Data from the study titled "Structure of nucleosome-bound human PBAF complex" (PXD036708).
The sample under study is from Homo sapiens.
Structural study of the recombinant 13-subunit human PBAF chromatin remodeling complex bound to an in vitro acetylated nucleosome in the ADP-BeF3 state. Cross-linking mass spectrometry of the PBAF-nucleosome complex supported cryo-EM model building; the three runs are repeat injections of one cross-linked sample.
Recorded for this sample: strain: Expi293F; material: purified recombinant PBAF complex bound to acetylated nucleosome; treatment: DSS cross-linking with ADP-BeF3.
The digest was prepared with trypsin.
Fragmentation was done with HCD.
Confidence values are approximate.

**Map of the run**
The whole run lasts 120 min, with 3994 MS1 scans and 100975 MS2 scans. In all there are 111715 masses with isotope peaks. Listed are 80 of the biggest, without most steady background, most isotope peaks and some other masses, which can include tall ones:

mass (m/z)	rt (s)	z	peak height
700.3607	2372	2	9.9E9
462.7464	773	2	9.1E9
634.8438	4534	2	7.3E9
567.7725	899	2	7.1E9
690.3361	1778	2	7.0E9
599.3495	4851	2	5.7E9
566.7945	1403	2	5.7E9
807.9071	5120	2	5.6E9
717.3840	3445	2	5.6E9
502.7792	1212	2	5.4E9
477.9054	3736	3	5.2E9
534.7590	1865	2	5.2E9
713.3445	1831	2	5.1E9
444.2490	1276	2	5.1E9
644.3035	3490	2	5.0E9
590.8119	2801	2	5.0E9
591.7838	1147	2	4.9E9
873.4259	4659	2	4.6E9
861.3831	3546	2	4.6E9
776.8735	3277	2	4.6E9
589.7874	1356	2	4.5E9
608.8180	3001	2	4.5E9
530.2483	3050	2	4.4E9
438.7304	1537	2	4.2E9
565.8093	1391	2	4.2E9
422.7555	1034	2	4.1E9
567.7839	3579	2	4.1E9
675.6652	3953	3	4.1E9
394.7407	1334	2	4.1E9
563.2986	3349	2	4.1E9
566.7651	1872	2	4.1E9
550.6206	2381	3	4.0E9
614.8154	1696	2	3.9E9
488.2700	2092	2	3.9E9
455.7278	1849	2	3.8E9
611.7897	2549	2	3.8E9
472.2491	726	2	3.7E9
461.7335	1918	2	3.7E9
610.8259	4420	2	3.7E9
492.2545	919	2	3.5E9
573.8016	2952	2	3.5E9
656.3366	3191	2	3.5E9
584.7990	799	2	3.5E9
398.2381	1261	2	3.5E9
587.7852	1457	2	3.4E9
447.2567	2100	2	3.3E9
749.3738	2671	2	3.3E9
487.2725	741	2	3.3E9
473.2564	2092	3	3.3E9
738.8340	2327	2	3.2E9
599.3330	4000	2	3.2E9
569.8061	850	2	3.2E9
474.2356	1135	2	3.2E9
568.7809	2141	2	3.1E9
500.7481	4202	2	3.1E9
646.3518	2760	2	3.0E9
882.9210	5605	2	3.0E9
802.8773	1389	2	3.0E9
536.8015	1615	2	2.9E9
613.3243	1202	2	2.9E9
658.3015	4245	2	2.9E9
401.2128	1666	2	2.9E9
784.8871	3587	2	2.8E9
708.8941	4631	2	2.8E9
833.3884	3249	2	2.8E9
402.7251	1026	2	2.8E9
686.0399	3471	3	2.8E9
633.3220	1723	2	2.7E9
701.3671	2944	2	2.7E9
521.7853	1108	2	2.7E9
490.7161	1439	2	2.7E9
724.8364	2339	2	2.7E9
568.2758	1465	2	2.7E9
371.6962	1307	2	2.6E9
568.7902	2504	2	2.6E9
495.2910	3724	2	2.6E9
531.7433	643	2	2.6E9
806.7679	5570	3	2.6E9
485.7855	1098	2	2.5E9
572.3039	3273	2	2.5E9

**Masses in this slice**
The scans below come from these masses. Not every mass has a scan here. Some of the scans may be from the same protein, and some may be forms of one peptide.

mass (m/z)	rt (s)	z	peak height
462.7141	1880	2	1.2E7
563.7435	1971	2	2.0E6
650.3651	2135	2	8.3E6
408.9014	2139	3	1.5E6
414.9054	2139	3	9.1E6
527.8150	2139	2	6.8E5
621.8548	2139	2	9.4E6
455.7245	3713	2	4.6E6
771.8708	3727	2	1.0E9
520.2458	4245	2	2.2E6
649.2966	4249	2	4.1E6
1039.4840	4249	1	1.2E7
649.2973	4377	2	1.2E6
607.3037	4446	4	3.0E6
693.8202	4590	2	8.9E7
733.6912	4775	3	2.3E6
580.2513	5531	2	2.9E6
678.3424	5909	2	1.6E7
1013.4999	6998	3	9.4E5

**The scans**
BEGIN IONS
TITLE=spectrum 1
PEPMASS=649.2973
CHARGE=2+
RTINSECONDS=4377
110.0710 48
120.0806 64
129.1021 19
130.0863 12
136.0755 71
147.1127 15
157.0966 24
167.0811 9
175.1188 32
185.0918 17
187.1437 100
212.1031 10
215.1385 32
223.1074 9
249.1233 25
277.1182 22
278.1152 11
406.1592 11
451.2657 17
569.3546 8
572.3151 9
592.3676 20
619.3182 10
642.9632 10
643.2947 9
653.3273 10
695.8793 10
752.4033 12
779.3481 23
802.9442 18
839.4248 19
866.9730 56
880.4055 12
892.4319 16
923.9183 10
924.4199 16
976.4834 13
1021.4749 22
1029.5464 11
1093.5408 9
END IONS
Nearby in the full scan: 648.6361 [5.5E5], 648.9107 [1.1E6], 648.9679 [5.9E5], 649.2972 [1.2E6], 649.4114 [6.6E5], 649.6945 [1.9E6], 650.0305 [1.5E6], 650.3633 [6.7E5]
Candidate peptides:
1. FEELC(cam)SD(-h2o)LFR (confidence 50%)
2. FEELC(cam)S(-h2o)DLFR (confidence 40%)
The doubt is over which residue is modified.
Source protein: Heat shock 70 kDa protein 1A (HSPA1A, P0DMV8) (or a close relative)
Assignments (best match): 120.0806: imm(F), 175.1188: y1, 249.1233: a2, 779.3481: y6, 277.1182: b2, 1021.4749: y8, 892.4319: y7, 406.1592: b3, 619.3182: y5

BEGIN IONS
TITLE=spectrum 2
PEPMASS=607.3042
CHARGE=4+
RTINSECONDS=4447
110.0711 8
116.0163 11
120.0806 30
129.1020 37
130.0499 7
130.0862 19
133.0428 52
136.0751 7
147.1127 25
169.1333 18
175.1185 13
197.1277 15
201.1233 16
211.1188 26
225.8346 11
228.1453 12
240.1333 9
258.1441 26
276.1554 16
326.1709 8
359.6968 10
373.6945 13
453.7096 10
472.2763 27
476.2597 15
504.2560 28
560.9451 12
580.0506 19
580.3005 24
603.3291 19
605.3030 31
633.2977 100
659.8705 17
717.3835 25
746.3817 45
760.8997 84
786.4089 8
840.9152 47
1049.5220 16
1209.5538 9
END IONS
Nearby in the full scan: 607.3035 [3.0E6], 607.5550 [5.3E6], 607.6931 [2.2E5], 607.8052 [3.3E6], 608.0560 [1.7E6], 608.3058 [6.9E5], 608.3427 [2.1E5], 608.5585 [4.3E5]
Candidate peptides:
1. ARFEELC(cam)SDLFRSTLEPVEK (confidence 99%)
Source protein: Heat shock 70 kDa protein 1A (HSPA1A, P0DMV8) (or a close relative)
Assignments: 633.2977: b5, 760.8997: y13^2, 133.0428: imm(C(cam)), 840.9152: y14^2, 746.3817: b6, 129.1020: y1-H2O, 605.3030: a5, 120.0806: imm(F), 504.2560: b4, 472.2763: y4, 258.1441: y2-H2O, 211.1188: b2-NH3, 717.3835: y12^2, 147.1127: y1, 603.3291: y10^2, 130.0862: y1-NH3, 169.1333: internal PV-CO, 659.8705: y11^2, 276.1554: y2, 476.2597: a4, 197.1277: internal PV, 373.6945: b6^2, 560.9451: y14^3, 228.1453: b2, 453.7096: b7^2, 326.1709: internal EPV

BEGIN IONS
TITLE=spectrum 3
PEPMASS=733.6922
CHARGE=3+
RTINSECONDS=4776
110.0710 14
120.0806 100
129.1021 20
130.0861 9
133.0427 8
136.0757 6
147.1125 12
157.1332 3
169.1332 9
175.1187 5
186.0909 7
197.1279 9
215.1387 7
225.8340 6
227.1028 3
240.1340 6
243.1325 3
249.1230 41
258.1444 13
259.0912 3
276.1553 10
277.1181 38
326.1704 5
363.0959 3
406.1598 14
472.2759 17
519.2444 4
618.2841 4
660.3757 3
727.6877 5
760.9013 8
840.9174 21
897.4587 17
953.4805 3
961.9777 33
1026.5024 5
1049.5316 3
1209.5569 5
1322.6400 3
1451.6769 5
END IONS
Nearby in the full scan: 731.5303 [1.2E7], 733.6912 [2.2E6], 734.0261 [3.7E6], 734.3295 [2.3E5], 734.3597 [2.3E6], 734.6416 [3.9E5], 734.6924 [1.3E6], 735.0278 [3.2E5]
Compared with scan 2, the neutral mass is about 227.13 Da lighter. Shared peaks include that scan's y1, y2, y4, y13^2 and y14^2. Moved by the same mass: that scan's b4 to 277.1181 (b2 here), b5 to 406.1598 (b3 here), b6 to 519.2444 (b4 here).
Candidate peptides:
1. FEELC(cam)SDLFRSTLEPVEK (confidence 90%)
Source protein: Heat shock 70 kDa protein 1A (HSPA1A, P0DMV8) (or a close relative)
Assignments: 120.0806: imm(F), 249.1230: a2, 277.1181: b2, 961.9777: y16^2, 840.9174: y14^2, 129.1021: y1-H2O, 897.4587: y15^2, 472.2759: y4, 406.1598: b3, 258.1444: y2-H2O, 147.1125: y1, 276.1553: y2, 130.0861: y1-NH3, 169.1332: internal PV-CO, 197.1279: internal PV, 760.9013: y13^2, 133.0427: imm(C(cam)), 215.1387: internal TL, 1026.5024: y17^2, 326.1704: internal EPV, 727.6877: prec-H2O^3, 519.2444: b4, 363.0959: internal C(cam)SD, 227.1028: internal EP, 243.1325: internal EL, 259.0912: internal EE

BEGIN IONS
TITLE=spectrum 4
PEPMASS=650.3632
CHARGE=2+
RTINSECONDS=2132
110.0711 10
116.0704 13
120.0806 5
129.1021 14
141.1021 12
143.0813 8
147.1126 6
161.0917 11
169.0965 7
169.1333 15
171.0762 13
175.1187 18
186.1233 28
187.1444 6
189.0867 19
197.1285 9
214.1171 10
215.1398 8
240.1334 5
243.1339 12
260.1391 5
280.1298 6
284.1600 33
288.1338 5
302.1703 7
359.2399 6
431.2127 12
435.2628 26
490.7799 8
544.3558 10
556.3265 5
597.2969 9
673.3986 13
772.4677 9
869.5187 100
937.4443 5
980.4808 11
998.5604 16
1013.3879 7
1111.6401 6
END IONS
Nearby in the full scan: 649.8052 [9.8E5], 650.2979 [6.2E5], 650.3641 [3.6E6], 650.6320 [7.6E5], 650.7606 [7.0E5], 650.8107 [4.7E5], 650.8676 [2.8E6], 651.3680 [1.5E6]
Candidate peptides:
1. STLEPVEK(cam)ALR (confidence 75%)
Source protein: Heat shock 70 kDa protein 1A (HSPA1A, P0DMV8) (or a close relative), if the peptide is right
Assignments: 869.5187: y7, 284.1600: b3-H2O, 435.2628: y7^2, 189.0867: b2, 175.1187: y1, 998.5604: y8, 169.1333: internal PV-CO, 673.3986: y5, 171.0762: b2-H2O, 243.1339: internal LE, 431.2127: b4, 161.0917: a2, 544.3558: y4, 197.1285: internal PV, 772.4677: y6, 215.1398: internal TL, 490.7799: y8-H2O^2, 302.1703: b3, 1111.6401: y9, 187.1444: internal TL-CO, 359.2399: y3, 556.3265: y9^2

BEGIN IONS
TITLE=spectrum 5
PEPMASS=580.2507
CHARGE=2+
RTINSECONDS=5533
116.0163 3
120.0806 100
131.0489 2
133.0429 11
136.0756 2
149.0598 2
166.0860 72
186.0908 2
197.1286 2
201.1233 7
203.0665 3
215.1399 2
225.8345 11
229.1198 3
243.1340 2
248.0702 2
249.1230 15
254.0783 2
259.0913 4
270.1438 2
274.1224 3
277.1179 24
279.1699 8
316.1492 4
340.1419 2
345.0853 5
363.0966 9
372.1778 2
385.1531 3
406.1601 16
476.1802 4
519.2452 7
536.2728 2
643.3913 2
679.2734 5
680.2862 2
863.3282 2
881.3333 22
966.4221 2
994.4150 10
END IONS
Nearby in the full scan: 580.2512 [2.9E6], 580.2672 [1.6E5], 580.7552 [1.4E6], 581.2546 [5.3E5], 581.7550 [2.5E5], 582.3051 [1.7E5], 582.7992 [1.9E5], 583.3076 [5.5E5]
Relative to scan 3, this peptide measures about 1039.57 Da lighter. The peaks in common include scan 3's b2, b3 and b4.
Candidate peptides:
1. FEELC(cam)SDLF (confidence 99%)
Source protein: Heat shock 70 kDa protein 1A (HSPA1A, P0DMV8) (or a close relative)
Assignments: 120.0806: imm(F), 166.0860: y1, 277.1179: b2, 881.3333: b7, 406.1601: b3, 249.1230: a2, 133.0429: imm(C(cam)), 994.4150: b8, 363.0966: internal C(cam)SD, 279.1699: y2, 519.2452: b4, 201.1233: internal DL-CO, 679.2734: b5, 345.0853: internal C(cam)SD-H2O, 476.1802: internal LC(cam)SD, 316.1492: internal SDL, 259.0913: internal EE, 274.1224: internal LC(cam), 203.0665: internal SD, 229.1198: internal DL, 966.4221: a8, 863.3282: b7-H2O, 215.1399: internal EL-CO, 248.0702: internal C(cam)S, 243.1340: internal EL, 372.1778: internal EEL

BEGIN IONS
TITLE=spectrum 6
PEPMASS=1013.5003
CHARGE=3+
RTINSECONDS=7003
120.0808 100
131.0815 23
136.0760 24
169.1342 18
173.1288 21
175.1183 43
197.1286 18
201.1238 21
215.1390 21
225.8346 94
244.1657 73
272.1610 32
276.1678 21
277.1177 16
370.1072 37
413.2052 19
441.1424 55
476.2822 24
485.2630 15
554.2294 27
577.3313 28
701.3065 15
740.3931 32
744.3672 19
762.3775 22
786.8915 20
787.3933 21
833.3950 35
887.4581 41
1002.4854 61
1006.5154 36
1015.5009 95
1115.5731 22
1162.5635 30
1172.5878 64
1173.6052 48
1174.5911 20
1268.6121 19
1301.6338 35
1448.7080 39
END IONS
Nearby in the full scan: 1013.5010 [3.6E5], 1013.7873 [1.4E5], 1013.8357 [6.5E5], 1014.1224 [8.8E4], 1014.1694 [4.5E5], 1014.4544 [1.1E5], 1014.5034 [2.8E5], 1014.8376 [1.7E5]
Candidate peptides: unidentified

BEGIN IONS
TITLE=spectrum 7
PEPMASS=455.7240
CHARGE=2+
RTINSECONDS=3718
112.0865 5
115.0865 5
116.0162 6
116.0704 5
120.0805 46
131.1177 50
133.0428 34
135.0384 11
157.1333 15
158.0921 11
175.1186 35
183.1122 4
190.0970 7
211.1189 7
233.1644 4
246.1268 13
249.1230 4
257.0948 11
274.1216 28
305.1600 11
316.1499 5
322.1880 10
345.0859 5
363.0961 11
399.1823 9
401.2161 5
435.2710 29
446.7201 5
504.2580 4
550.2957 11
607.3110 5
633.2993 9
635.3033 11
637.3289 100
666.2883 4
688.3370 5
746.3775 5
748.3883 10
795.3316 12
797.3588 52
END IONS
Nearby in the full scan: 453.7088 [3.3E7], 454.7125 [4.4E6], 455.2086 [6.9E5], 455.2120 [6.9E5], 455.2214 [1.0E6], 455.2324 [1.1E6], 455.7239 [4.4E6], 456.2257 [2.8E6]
Candidate peptides:
1. LC(cam)SDLFR (confidence 99%)
Source protein: Heat shock 70 kDa protein 1A (HSPA1A, P0DMV8) (or a close relative)
Assignments: 637.3289: y5, 797.3588: y6, 120.0805: imm(F), 175.1186: y1, 133.0428: imm(C(cam)), 435.2710: y3, 274.1216: b2, 246.1268: a2, 550.2957: y4, 363.0961: internal C(cam)SD, 158.0921: y1-NH3, 305.1600: y2-NH3, 322.1880: y2, 399.1823: y6^2, 112.0865: imm(R-NH3), 345.0859: internal C(cam)SD-H2O, 446.7201: prec-H2O^2, 316.1499: internal SDL

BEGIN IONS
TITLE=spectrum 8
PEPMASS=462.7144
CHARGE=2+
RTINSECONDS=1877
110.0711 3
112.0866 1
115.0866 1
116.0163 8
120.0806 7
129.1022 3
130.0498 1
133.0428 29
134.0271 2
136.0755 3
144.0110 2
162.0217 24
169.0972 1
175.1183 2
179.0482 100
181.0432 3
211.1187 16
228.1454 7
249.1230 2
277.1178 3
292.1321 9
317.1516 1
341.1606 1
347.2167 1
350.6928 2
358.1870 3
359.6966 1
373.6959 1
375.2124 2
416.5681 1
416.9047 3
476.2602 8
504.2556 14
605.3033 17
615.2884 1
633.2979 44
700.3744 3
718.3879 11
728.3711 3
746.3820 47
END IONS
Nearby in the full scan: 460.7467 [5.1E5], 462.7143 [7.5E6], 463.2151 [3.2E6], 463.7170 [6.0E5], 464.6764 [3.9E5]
Against scan 2, this peptide measures about 1501.77 Da lighter. Recurring here: scan 2's b2, b4, b5, b6 and b6^2.
Candidate peptides:
1. ARFEELC(cam) (confidence 98%)
Source protein: Heat shock 70 kDa protein 1A (HSPA1A, P0DMV8) (or a close relative)
Assignments: 179.0482: y1, 746.3820: b6, 633.2979: b5, 133.0428: imm(C(cam)), 605.3033: a5, 211.1187: b2-NH3, 504.2556: b4, 718.3879: a6, 292.1321: y2, 476.2602: a4, 120.0806: imm(F), 228.1454: b2, 728.3711: b6-H2O, 277.1178: internal FE, 358.1870: b3-NH3, 249.1230: internal FE-CO, 375.2124: b3, 347.2167: a3, 112.0866: imm(R-NH3), 373.6959: b6^2, 615.2884: b5-H2O, 317.1516: b5^2

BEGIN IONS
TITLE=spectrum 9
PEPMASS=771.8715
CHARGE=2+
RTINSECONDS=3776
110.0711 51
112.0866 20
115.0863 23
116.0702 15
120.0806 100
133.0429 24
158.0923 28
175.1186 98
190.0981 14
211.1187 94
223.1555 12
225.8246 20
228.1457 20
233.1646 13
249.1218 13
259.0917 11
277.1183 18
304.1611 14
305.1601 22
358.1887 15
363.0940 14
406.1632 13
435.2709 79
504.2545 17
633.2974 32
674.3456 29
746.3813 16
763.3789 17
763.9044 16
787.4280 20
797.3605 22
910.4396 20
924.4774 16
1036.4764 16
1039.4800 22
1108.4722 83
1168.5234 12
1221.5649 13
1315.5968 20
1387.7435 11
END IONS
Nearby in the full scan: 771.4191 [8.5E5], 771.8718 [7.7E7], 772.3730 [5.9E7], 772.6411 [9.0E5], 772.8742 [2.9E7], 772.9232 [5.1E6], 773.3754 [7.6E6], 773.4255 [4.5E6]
Relative to scan 8, the neutral mass is about 618.31 Da heavier. Shared peaks include scan 8's b2, b4, b5 and b6. Shifted by that mass: that scan's y1 to 797.3605 (y6 here), y2 to 910.4396 (y7 here).
Candidate peptides:
1. ARFEELC(cam)SDLFR (confidence 99%)
Source protein: Heat shock 70 kDa protein 1A (HSPA1A, P0DMV8) (or a close relative)
Assignments: 120.0806: imm(F), 175.1186: y1, 211.1187: b2-NH3, 1108.4722: b9, 435.2709: y3, 633.2974: b5, 158.0923: y1-NH3, 133.0429: imm(C(cam)), 305.1601: y2-NH3, 797.3605: y6, 1039.4800: y8, 1315.5968: y10, 112.0866: imm(R-NH3), 228.1457: b2, 910.4396: y7, 277.1183: internal FE, 504.2545: b4, 746.3813: b6, 358.1887: b3-NH3, 363.0940: internal C(cam)SD, 1221.5649: b10, 406.1632: internal FEE, 249.1218: internal FE-CO, 1168.5234: y9, 259.0917: internal EE

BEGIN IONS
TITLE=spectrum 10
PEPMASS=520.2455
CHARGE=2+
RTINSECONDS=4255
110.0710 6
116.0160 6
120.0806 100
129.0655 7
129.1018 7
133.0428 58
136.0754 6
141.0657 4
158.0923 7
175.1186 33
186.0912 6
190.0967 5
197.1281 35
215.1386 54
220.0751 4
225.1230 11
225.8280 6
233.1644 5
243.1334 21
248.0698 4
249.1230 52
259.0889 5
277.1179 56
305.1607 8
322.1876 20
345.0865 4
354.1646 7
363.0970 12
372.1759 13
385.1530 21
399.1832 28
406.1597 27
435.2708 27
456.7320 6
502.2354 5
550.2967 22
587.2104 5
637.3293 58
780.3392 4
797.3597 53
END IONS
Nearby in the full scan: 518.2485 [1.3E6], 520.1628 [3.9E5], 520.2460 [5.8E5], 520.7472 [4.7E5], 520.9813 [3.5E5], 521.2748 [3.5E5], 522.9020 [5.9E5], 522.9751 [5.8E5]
Compared with scan 7, the neutral mass is about 129.04 Da heavier. Recurring here: that scan's y1, y2, y3, y4, y5, y6 and y6^2.
Candidate peptides:
1. ELC(cam)SDLFR (confidence 99%)
Source protein: Heat shock 70 kDa protein 1A (HSPA1A, P0DMV8) (or a close relative)
Assignments: 120.0806: imm(F), 637.3293: y5, 133.0428: imm(C(cam)), 215.1386: a2, 797.3597: y6, 175.1186: y1, 399.1832: y6^2, 435.2708: y3, 550.2967: y4, 243.1334: b2, 385.1530: b3-H2O, 322.1876: y2, 363.0970: internal C(cam)SD, 225.1230: b2-H2O, 305.1607: y2-NH3, 158.0923: y1-NH3, 587.2104: b5-H2O, 248.0698: internal C(cam)S, 220.0751: internal C(cam)S-CO, 345.0865: internal C(cam)SD-H2O, 780.3392: y6-NH3

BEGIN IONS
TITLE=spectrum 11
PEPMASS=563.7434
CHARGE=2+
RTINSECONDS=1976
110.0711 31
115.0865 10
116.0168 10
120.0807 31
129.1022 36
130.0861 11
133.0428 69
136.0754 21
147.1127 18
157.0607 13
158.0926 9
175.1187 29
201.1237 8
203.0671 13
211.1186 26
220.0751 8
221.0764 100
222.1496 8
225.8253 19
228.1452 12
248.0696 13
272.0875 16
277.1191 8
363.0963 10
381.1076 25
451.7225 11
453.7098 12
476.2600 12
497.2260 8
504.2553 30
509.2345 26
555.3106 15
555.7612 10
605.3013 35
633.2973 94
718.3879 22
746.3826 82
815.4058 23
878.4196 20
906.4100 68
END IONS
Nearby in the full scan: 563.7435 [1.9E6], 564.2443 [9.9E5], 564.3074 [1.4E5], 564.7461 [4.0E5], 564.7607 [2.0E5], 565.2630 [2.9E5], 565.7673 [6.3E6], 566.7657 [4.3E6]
Relative to scan 8, this peptide measures about 202.06 Da heavier. Shared peaks include that scan's b2, b4, b5 and b6. Shifted by that mass: scan 8's y1 to 381.1076 (y3 here).
Candidate peptides:
1. ARFEELC(cam)SD (confidence 99%)
Source protein: Heat shock 70 kDa protein 1A (HSPA1A, P0DMV8) (or a close relative)
Assignments: 221.0764: y2, 633.2973: b5, 746.3826: b6, 133.0428: imm(C(cam)), 906.4100: b7, 605.3013: a5, 120.0807: imm(F), 504.2553: b4, 211.1186: b2-NH3, 381.1076: y3, 718.3879: a6, 878.4196: a7, 248.0696: internal C(cam)S, 203.0671: y2-H2O, 228.1452: b2, 453.7098: b7^2, 476.2600: a4, 363.0963: y3-H2O, 277.1191: internal FE, 220.0751: internal C(cam)S-CO, 497.2260: b8^2

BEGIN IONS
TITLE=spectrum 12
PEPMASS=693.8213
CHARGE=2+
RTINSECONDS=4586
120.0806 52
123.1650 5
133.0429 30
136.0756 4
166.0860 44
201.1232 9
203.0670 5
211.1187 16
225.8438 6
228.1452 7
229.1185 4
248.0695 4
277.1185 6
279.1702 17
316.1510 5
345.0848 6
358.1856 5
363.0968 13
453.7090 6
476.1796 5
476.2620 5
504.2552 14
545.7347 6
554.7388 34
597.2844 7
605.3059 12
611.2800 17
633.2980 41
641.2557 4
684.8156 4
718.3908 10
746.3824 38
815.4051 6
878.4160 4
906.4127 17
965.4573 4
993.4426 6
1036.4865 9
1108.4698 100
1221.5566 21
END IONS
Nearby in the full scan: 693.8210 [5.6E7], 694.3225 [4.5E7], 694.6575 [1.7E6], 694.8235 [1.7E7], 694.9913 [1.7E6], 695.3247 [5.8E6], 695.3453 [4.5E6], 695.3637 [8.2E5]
Against scan 9, this peptide measures about 156.10 Da lighter. Shared peaks include scan 9's b2, b4, b5, b6, b9 and b10. Moved by the same mass: scan 9's y3 to 279.1702 (y2 here), y6 to 641.2557 (y5 here).
Candidate peptides:
1. ARFEELC(cam)SDLF (confidence 99%)
Source protein: Heat shock 70 kDa protein 1A (HSPA1A, P0DMV8) (or a close relative)
Assignments: 1108.4698: b9, 120.0806: imm(F), 166.0860: y1, 633.2980: b5, 746.3824: b6, 554.7388: b9^2, 133.0429: imm(C(cam)), 1221.5566: b10, 906.4127: b7, 279.1702: y2, 611.2800: b10^2, 211.1187: b2-NH3, 504.2552: b4, 363.0968: internal C(cam)SD, 605.3059: a5, 718.3908: a6, 201.1232: internal DL-CO, 228.1452: b2, 993.4426: b8, 277.1185: internal FE, 345.0848: internal C(cam)SD-H2O, 545.7347: b9-H2O^2, 453.7090: b7^2, 476.1796: internal LC(cam)SD, 358.1856: b3-NH3, 316.1510: internal SDL, 203.0670: internal SD, 476.2620: a4, 878.4160: a7, 684.8156: prec-H2O^2, 229.1185: internal DL, 248.0695: internal C(cam)S, 641.2557: y5

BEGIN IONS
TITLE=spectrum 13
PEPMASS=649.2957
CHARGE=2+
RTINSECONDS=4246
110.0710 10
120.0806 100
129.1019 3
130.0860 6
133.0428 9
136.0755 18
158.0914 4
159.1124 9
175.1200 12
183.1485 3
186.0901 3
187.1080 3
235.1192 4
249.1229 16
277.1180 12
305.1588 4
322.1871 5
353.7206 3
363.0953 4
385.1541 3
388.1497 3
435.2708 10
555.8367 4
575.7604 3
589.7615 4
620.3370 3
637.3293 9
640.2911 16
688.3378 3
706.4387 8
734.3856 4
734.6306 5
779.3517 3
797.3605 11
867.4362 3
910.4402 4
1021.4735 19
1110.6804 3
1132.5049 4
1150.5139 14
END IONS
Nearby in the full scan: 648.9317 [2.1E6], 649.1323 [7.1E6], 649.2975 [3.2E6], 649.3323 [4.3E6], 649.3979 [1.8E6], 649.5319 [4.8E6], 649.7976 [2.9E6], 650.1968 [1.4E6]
Against scan 9, the neutral mass is about 245.15 Da lighter. Recurring here: that scan's y1, y3, y6 and y7. Moved by the same mass: scan 9's b5 to 388.1497 (b3 here).
Candidate peptides:
1. FEE(-h2o)LC(cam)SDLFR (confidence 90%)
Source protein: Heat shock 70 kDa protein 1A (HSPA1A, P0DMV8) (or a close relative)
Assignments: 120.0806: imm(F), 1021.4735: y8, 249.1229: a2, 640.2911: prec-H2O^2, 1150.5139: y9, 175.1200: y1, 277.1180: b2, 797.3605: y6, 435.2708: y3, 637.3293: y5, 133.0428: imm(C(cam)), 322.1871: y2, 910.4402: y7, 1132.5049: y9-H2O, 305.1588: y2-NH3, 363.0953: internal C(cam)SD, 158.0914: y1-NH3, 779.3517: y6-H2O, 385.1541: internal E(-h2o)LC(cam), 575.7604: y9^2, 388.1497: b3

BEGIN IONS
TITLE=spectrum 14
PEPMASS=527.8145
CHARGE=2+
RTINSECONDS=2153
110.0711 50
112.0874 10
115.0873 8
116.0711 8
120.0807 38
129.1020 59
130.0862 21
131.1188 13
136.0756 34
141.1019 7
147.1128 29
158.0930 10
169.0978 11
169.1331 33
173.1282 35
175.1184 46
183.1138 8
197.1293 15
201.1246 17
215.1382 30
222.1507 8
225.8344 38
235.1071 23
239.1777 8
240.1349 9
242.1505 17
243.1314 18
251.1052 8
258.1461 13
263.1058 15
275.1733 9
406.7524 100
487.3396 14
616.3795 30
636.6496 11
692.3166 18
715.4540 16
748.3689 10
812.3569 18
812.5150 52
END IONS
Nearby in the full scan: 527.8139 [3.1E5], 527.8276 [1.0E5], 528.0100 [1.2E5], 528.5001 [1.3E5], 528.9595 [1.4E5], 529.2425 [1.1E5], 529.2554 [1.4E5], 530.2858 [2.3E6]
Candidate peptides:
1. LEPVEKALR (confidence 99%)
Source protein: Heat shock 70 kDa protein 1A (HSPA1A, P0DMV8) (or a close relative)
Assignments: 406.7524: y7^2, 812.5150: y7, 175.1184: y1, 616.3795: y5, 215.1382: a2, 243.1314: b2, 715.4540: y6, 487.3396: y4, 112.0874: imm(R-NH3), 158.0930: y1-NH3

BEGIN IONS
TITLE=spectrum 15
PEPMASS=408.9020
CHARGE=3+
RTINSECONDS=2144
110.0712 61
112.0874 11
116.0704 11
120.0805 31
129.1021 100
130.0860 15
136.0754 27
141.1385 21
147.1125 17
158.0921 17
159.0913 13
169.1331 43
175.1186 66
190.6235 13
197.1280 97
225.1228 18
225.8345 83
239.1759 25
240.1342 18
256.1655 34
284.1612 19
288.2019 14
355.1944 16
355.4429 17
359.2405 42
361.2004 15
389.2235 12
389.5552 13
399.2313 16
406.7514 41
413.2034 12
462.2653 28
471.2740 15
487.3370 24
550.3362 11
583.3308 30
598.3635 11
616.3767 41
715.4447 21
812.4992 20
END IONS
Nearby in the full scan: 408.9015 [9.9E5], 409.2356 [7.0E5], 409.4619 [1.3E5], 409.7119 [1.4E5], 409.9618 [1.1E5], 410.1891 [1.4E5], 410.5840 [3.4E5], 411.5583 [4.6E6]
Candidate peptides:
1. ST(-h2o)LEPVEKALR (confidence 35%)
2. S(-h2o)TLEPVEKALR (confidence 30%)
3. STLE(-h2o)PVEKALR (confidence 20%)
The doubt is over which residue is modified.
Source protein: Heat shock 70 kDa protein 1A (HSPA1A, P0DMV8) (or a close relative)
Assignments (best match): 175.1186: y1, 359.2405: y3, 616.3767: y5, 406.7514: y7^2, 256.1655: a3, 462.2653: y8-H2O^2, 487.3370: y4, 715.4447: y6, 812.4992: y7, 284.1612: b3, 158.0921: y1-NH3, 471.2740: y8^2, 288.2019: y2, 413.2034: b4, 598.3635: y5-H2O, 112.0874: imm(R-NH3)

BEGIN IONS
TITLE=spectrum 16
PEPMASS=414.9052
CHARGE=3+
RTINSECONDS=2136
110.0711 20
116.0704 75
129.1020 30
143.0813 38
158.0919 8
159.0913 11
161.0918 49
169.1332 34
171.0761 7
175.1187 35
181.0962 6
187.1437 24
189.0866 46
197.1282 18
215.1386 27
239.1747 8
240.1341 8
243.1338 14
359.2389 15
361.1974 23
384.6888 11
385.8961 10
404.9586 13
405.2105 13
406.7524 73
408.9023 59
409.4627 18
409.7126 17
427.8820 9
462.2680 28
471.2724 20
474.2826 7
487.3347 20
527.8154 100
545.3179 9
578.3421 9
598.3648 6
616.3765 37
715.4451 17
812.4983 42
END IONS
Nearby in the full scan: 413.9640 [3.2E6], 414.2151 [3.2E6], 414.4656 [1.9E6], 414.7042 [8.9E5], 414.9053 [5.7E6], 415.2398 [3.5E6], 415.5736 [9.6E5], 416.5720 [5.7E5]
Compared with scan 14, this peptide measures about 188.08 Da heavier. The two peak together, so the shorter may have broken off the longer in the ion source. Recurring here: scan 14's y1, y4, y5, y6, y7 and y7^2.
Candidate peptides:
1. STLEPVEKALR (confidence 99%)
Source protein: Heat shock 70 kDa protein 1A (HSPA1A, P0DMV8) (or a close relative)
Assignments: 527.8154: y9^2, 406.7524: y7^2, 408.9023: prec-H2O^3, 161.0918: a2, 189.0866: b2, 812.4983: y7, 616.3765: y5, 175.1187: y1, 169.1332: internal PV-CO, 462.2680: y8-H2O^2, 215.1386: internal TL, 187.1437: internal TL-CO, 471.2724: y8^2, 487.3347: y4, 197.1282: internal PV, 715.4451: y6, 359.2389: y3, 243.1338: internal LE, 385.8961: y10^3, 578.3421: y10^2, 158.0919: y1-NH3, 171.0761: b2-H2O, 598.3648: y5-H2O

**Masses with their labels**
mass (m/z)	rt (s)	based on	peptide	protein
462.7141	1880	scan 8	ARFEELC(cam)	HSPA1A (or a close relative)
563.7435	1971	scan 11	ARFEELC(cam)SD	HSPA1A (or a close relative)
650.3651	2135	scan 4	STLEPVEK(cam)ALR (uncertain)	HSPA1A (or a close relative), if the peptide is right
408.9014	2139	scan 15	ST(-h2o)LEPVEKALR (site uncertain)	HSPA1A (or a close relative)
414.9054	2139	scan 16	STLEPVEKALR	HSPA1A (or a close relative)
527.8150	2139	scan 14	LEPVEKALR	HSPA1A (or a close relative)
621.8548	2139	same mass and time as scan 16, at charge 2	STLEPVEKALR	HSPA1A (or a close relative)
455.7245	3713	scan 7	LC(cam)SDLFR	HSPA1A (or a close relative)
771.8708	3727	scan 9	ARFEELC(cam)SDLFR	HSPA1A (or a close relative)
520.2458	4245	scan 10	ELC(cam)SDLFR	HSPA1A (or a close relative)
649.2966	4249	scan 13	FEE(-h2o)LC(cam)SDLFR	HSPA1A (or a close relative)
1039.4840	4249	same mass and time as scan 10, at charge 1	ELC(cam)SDLFR	HSPA1A (or a close relative)
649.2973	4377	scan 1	FEELC(cam)SD(-h2o)LFR (site uncertain)	HSPA1A (or a close relative)
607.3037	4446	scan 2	ARFEELC(cam)SDLFRSTLEPVEK	HSPA1A (or a close relative)
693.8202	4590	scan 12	ARFEELC(cam)SDLF	HSPA1A (or a close relative)
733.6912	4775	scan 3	FEELC(cam)SDLFRSTLEPVEK	HSPA1A (or a close relative)
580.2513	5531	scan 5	FEELC(cam)SDLF	HSPA1A (or a close relative)
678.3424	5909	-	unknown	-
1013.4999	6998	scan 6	unknown	-

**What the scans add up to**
- Scans 1, 2, 3, 5, 7, 8, 9, 10, 11, 12, 13, 14, 15 and 16: 12 peptides of Heat shock 70 kDa protein 1A (HSPA1A, P0DMV8). These scans cover residues 300-322 of its 641 residues. Each could also come from a close relative. Scan 4 may belong here too.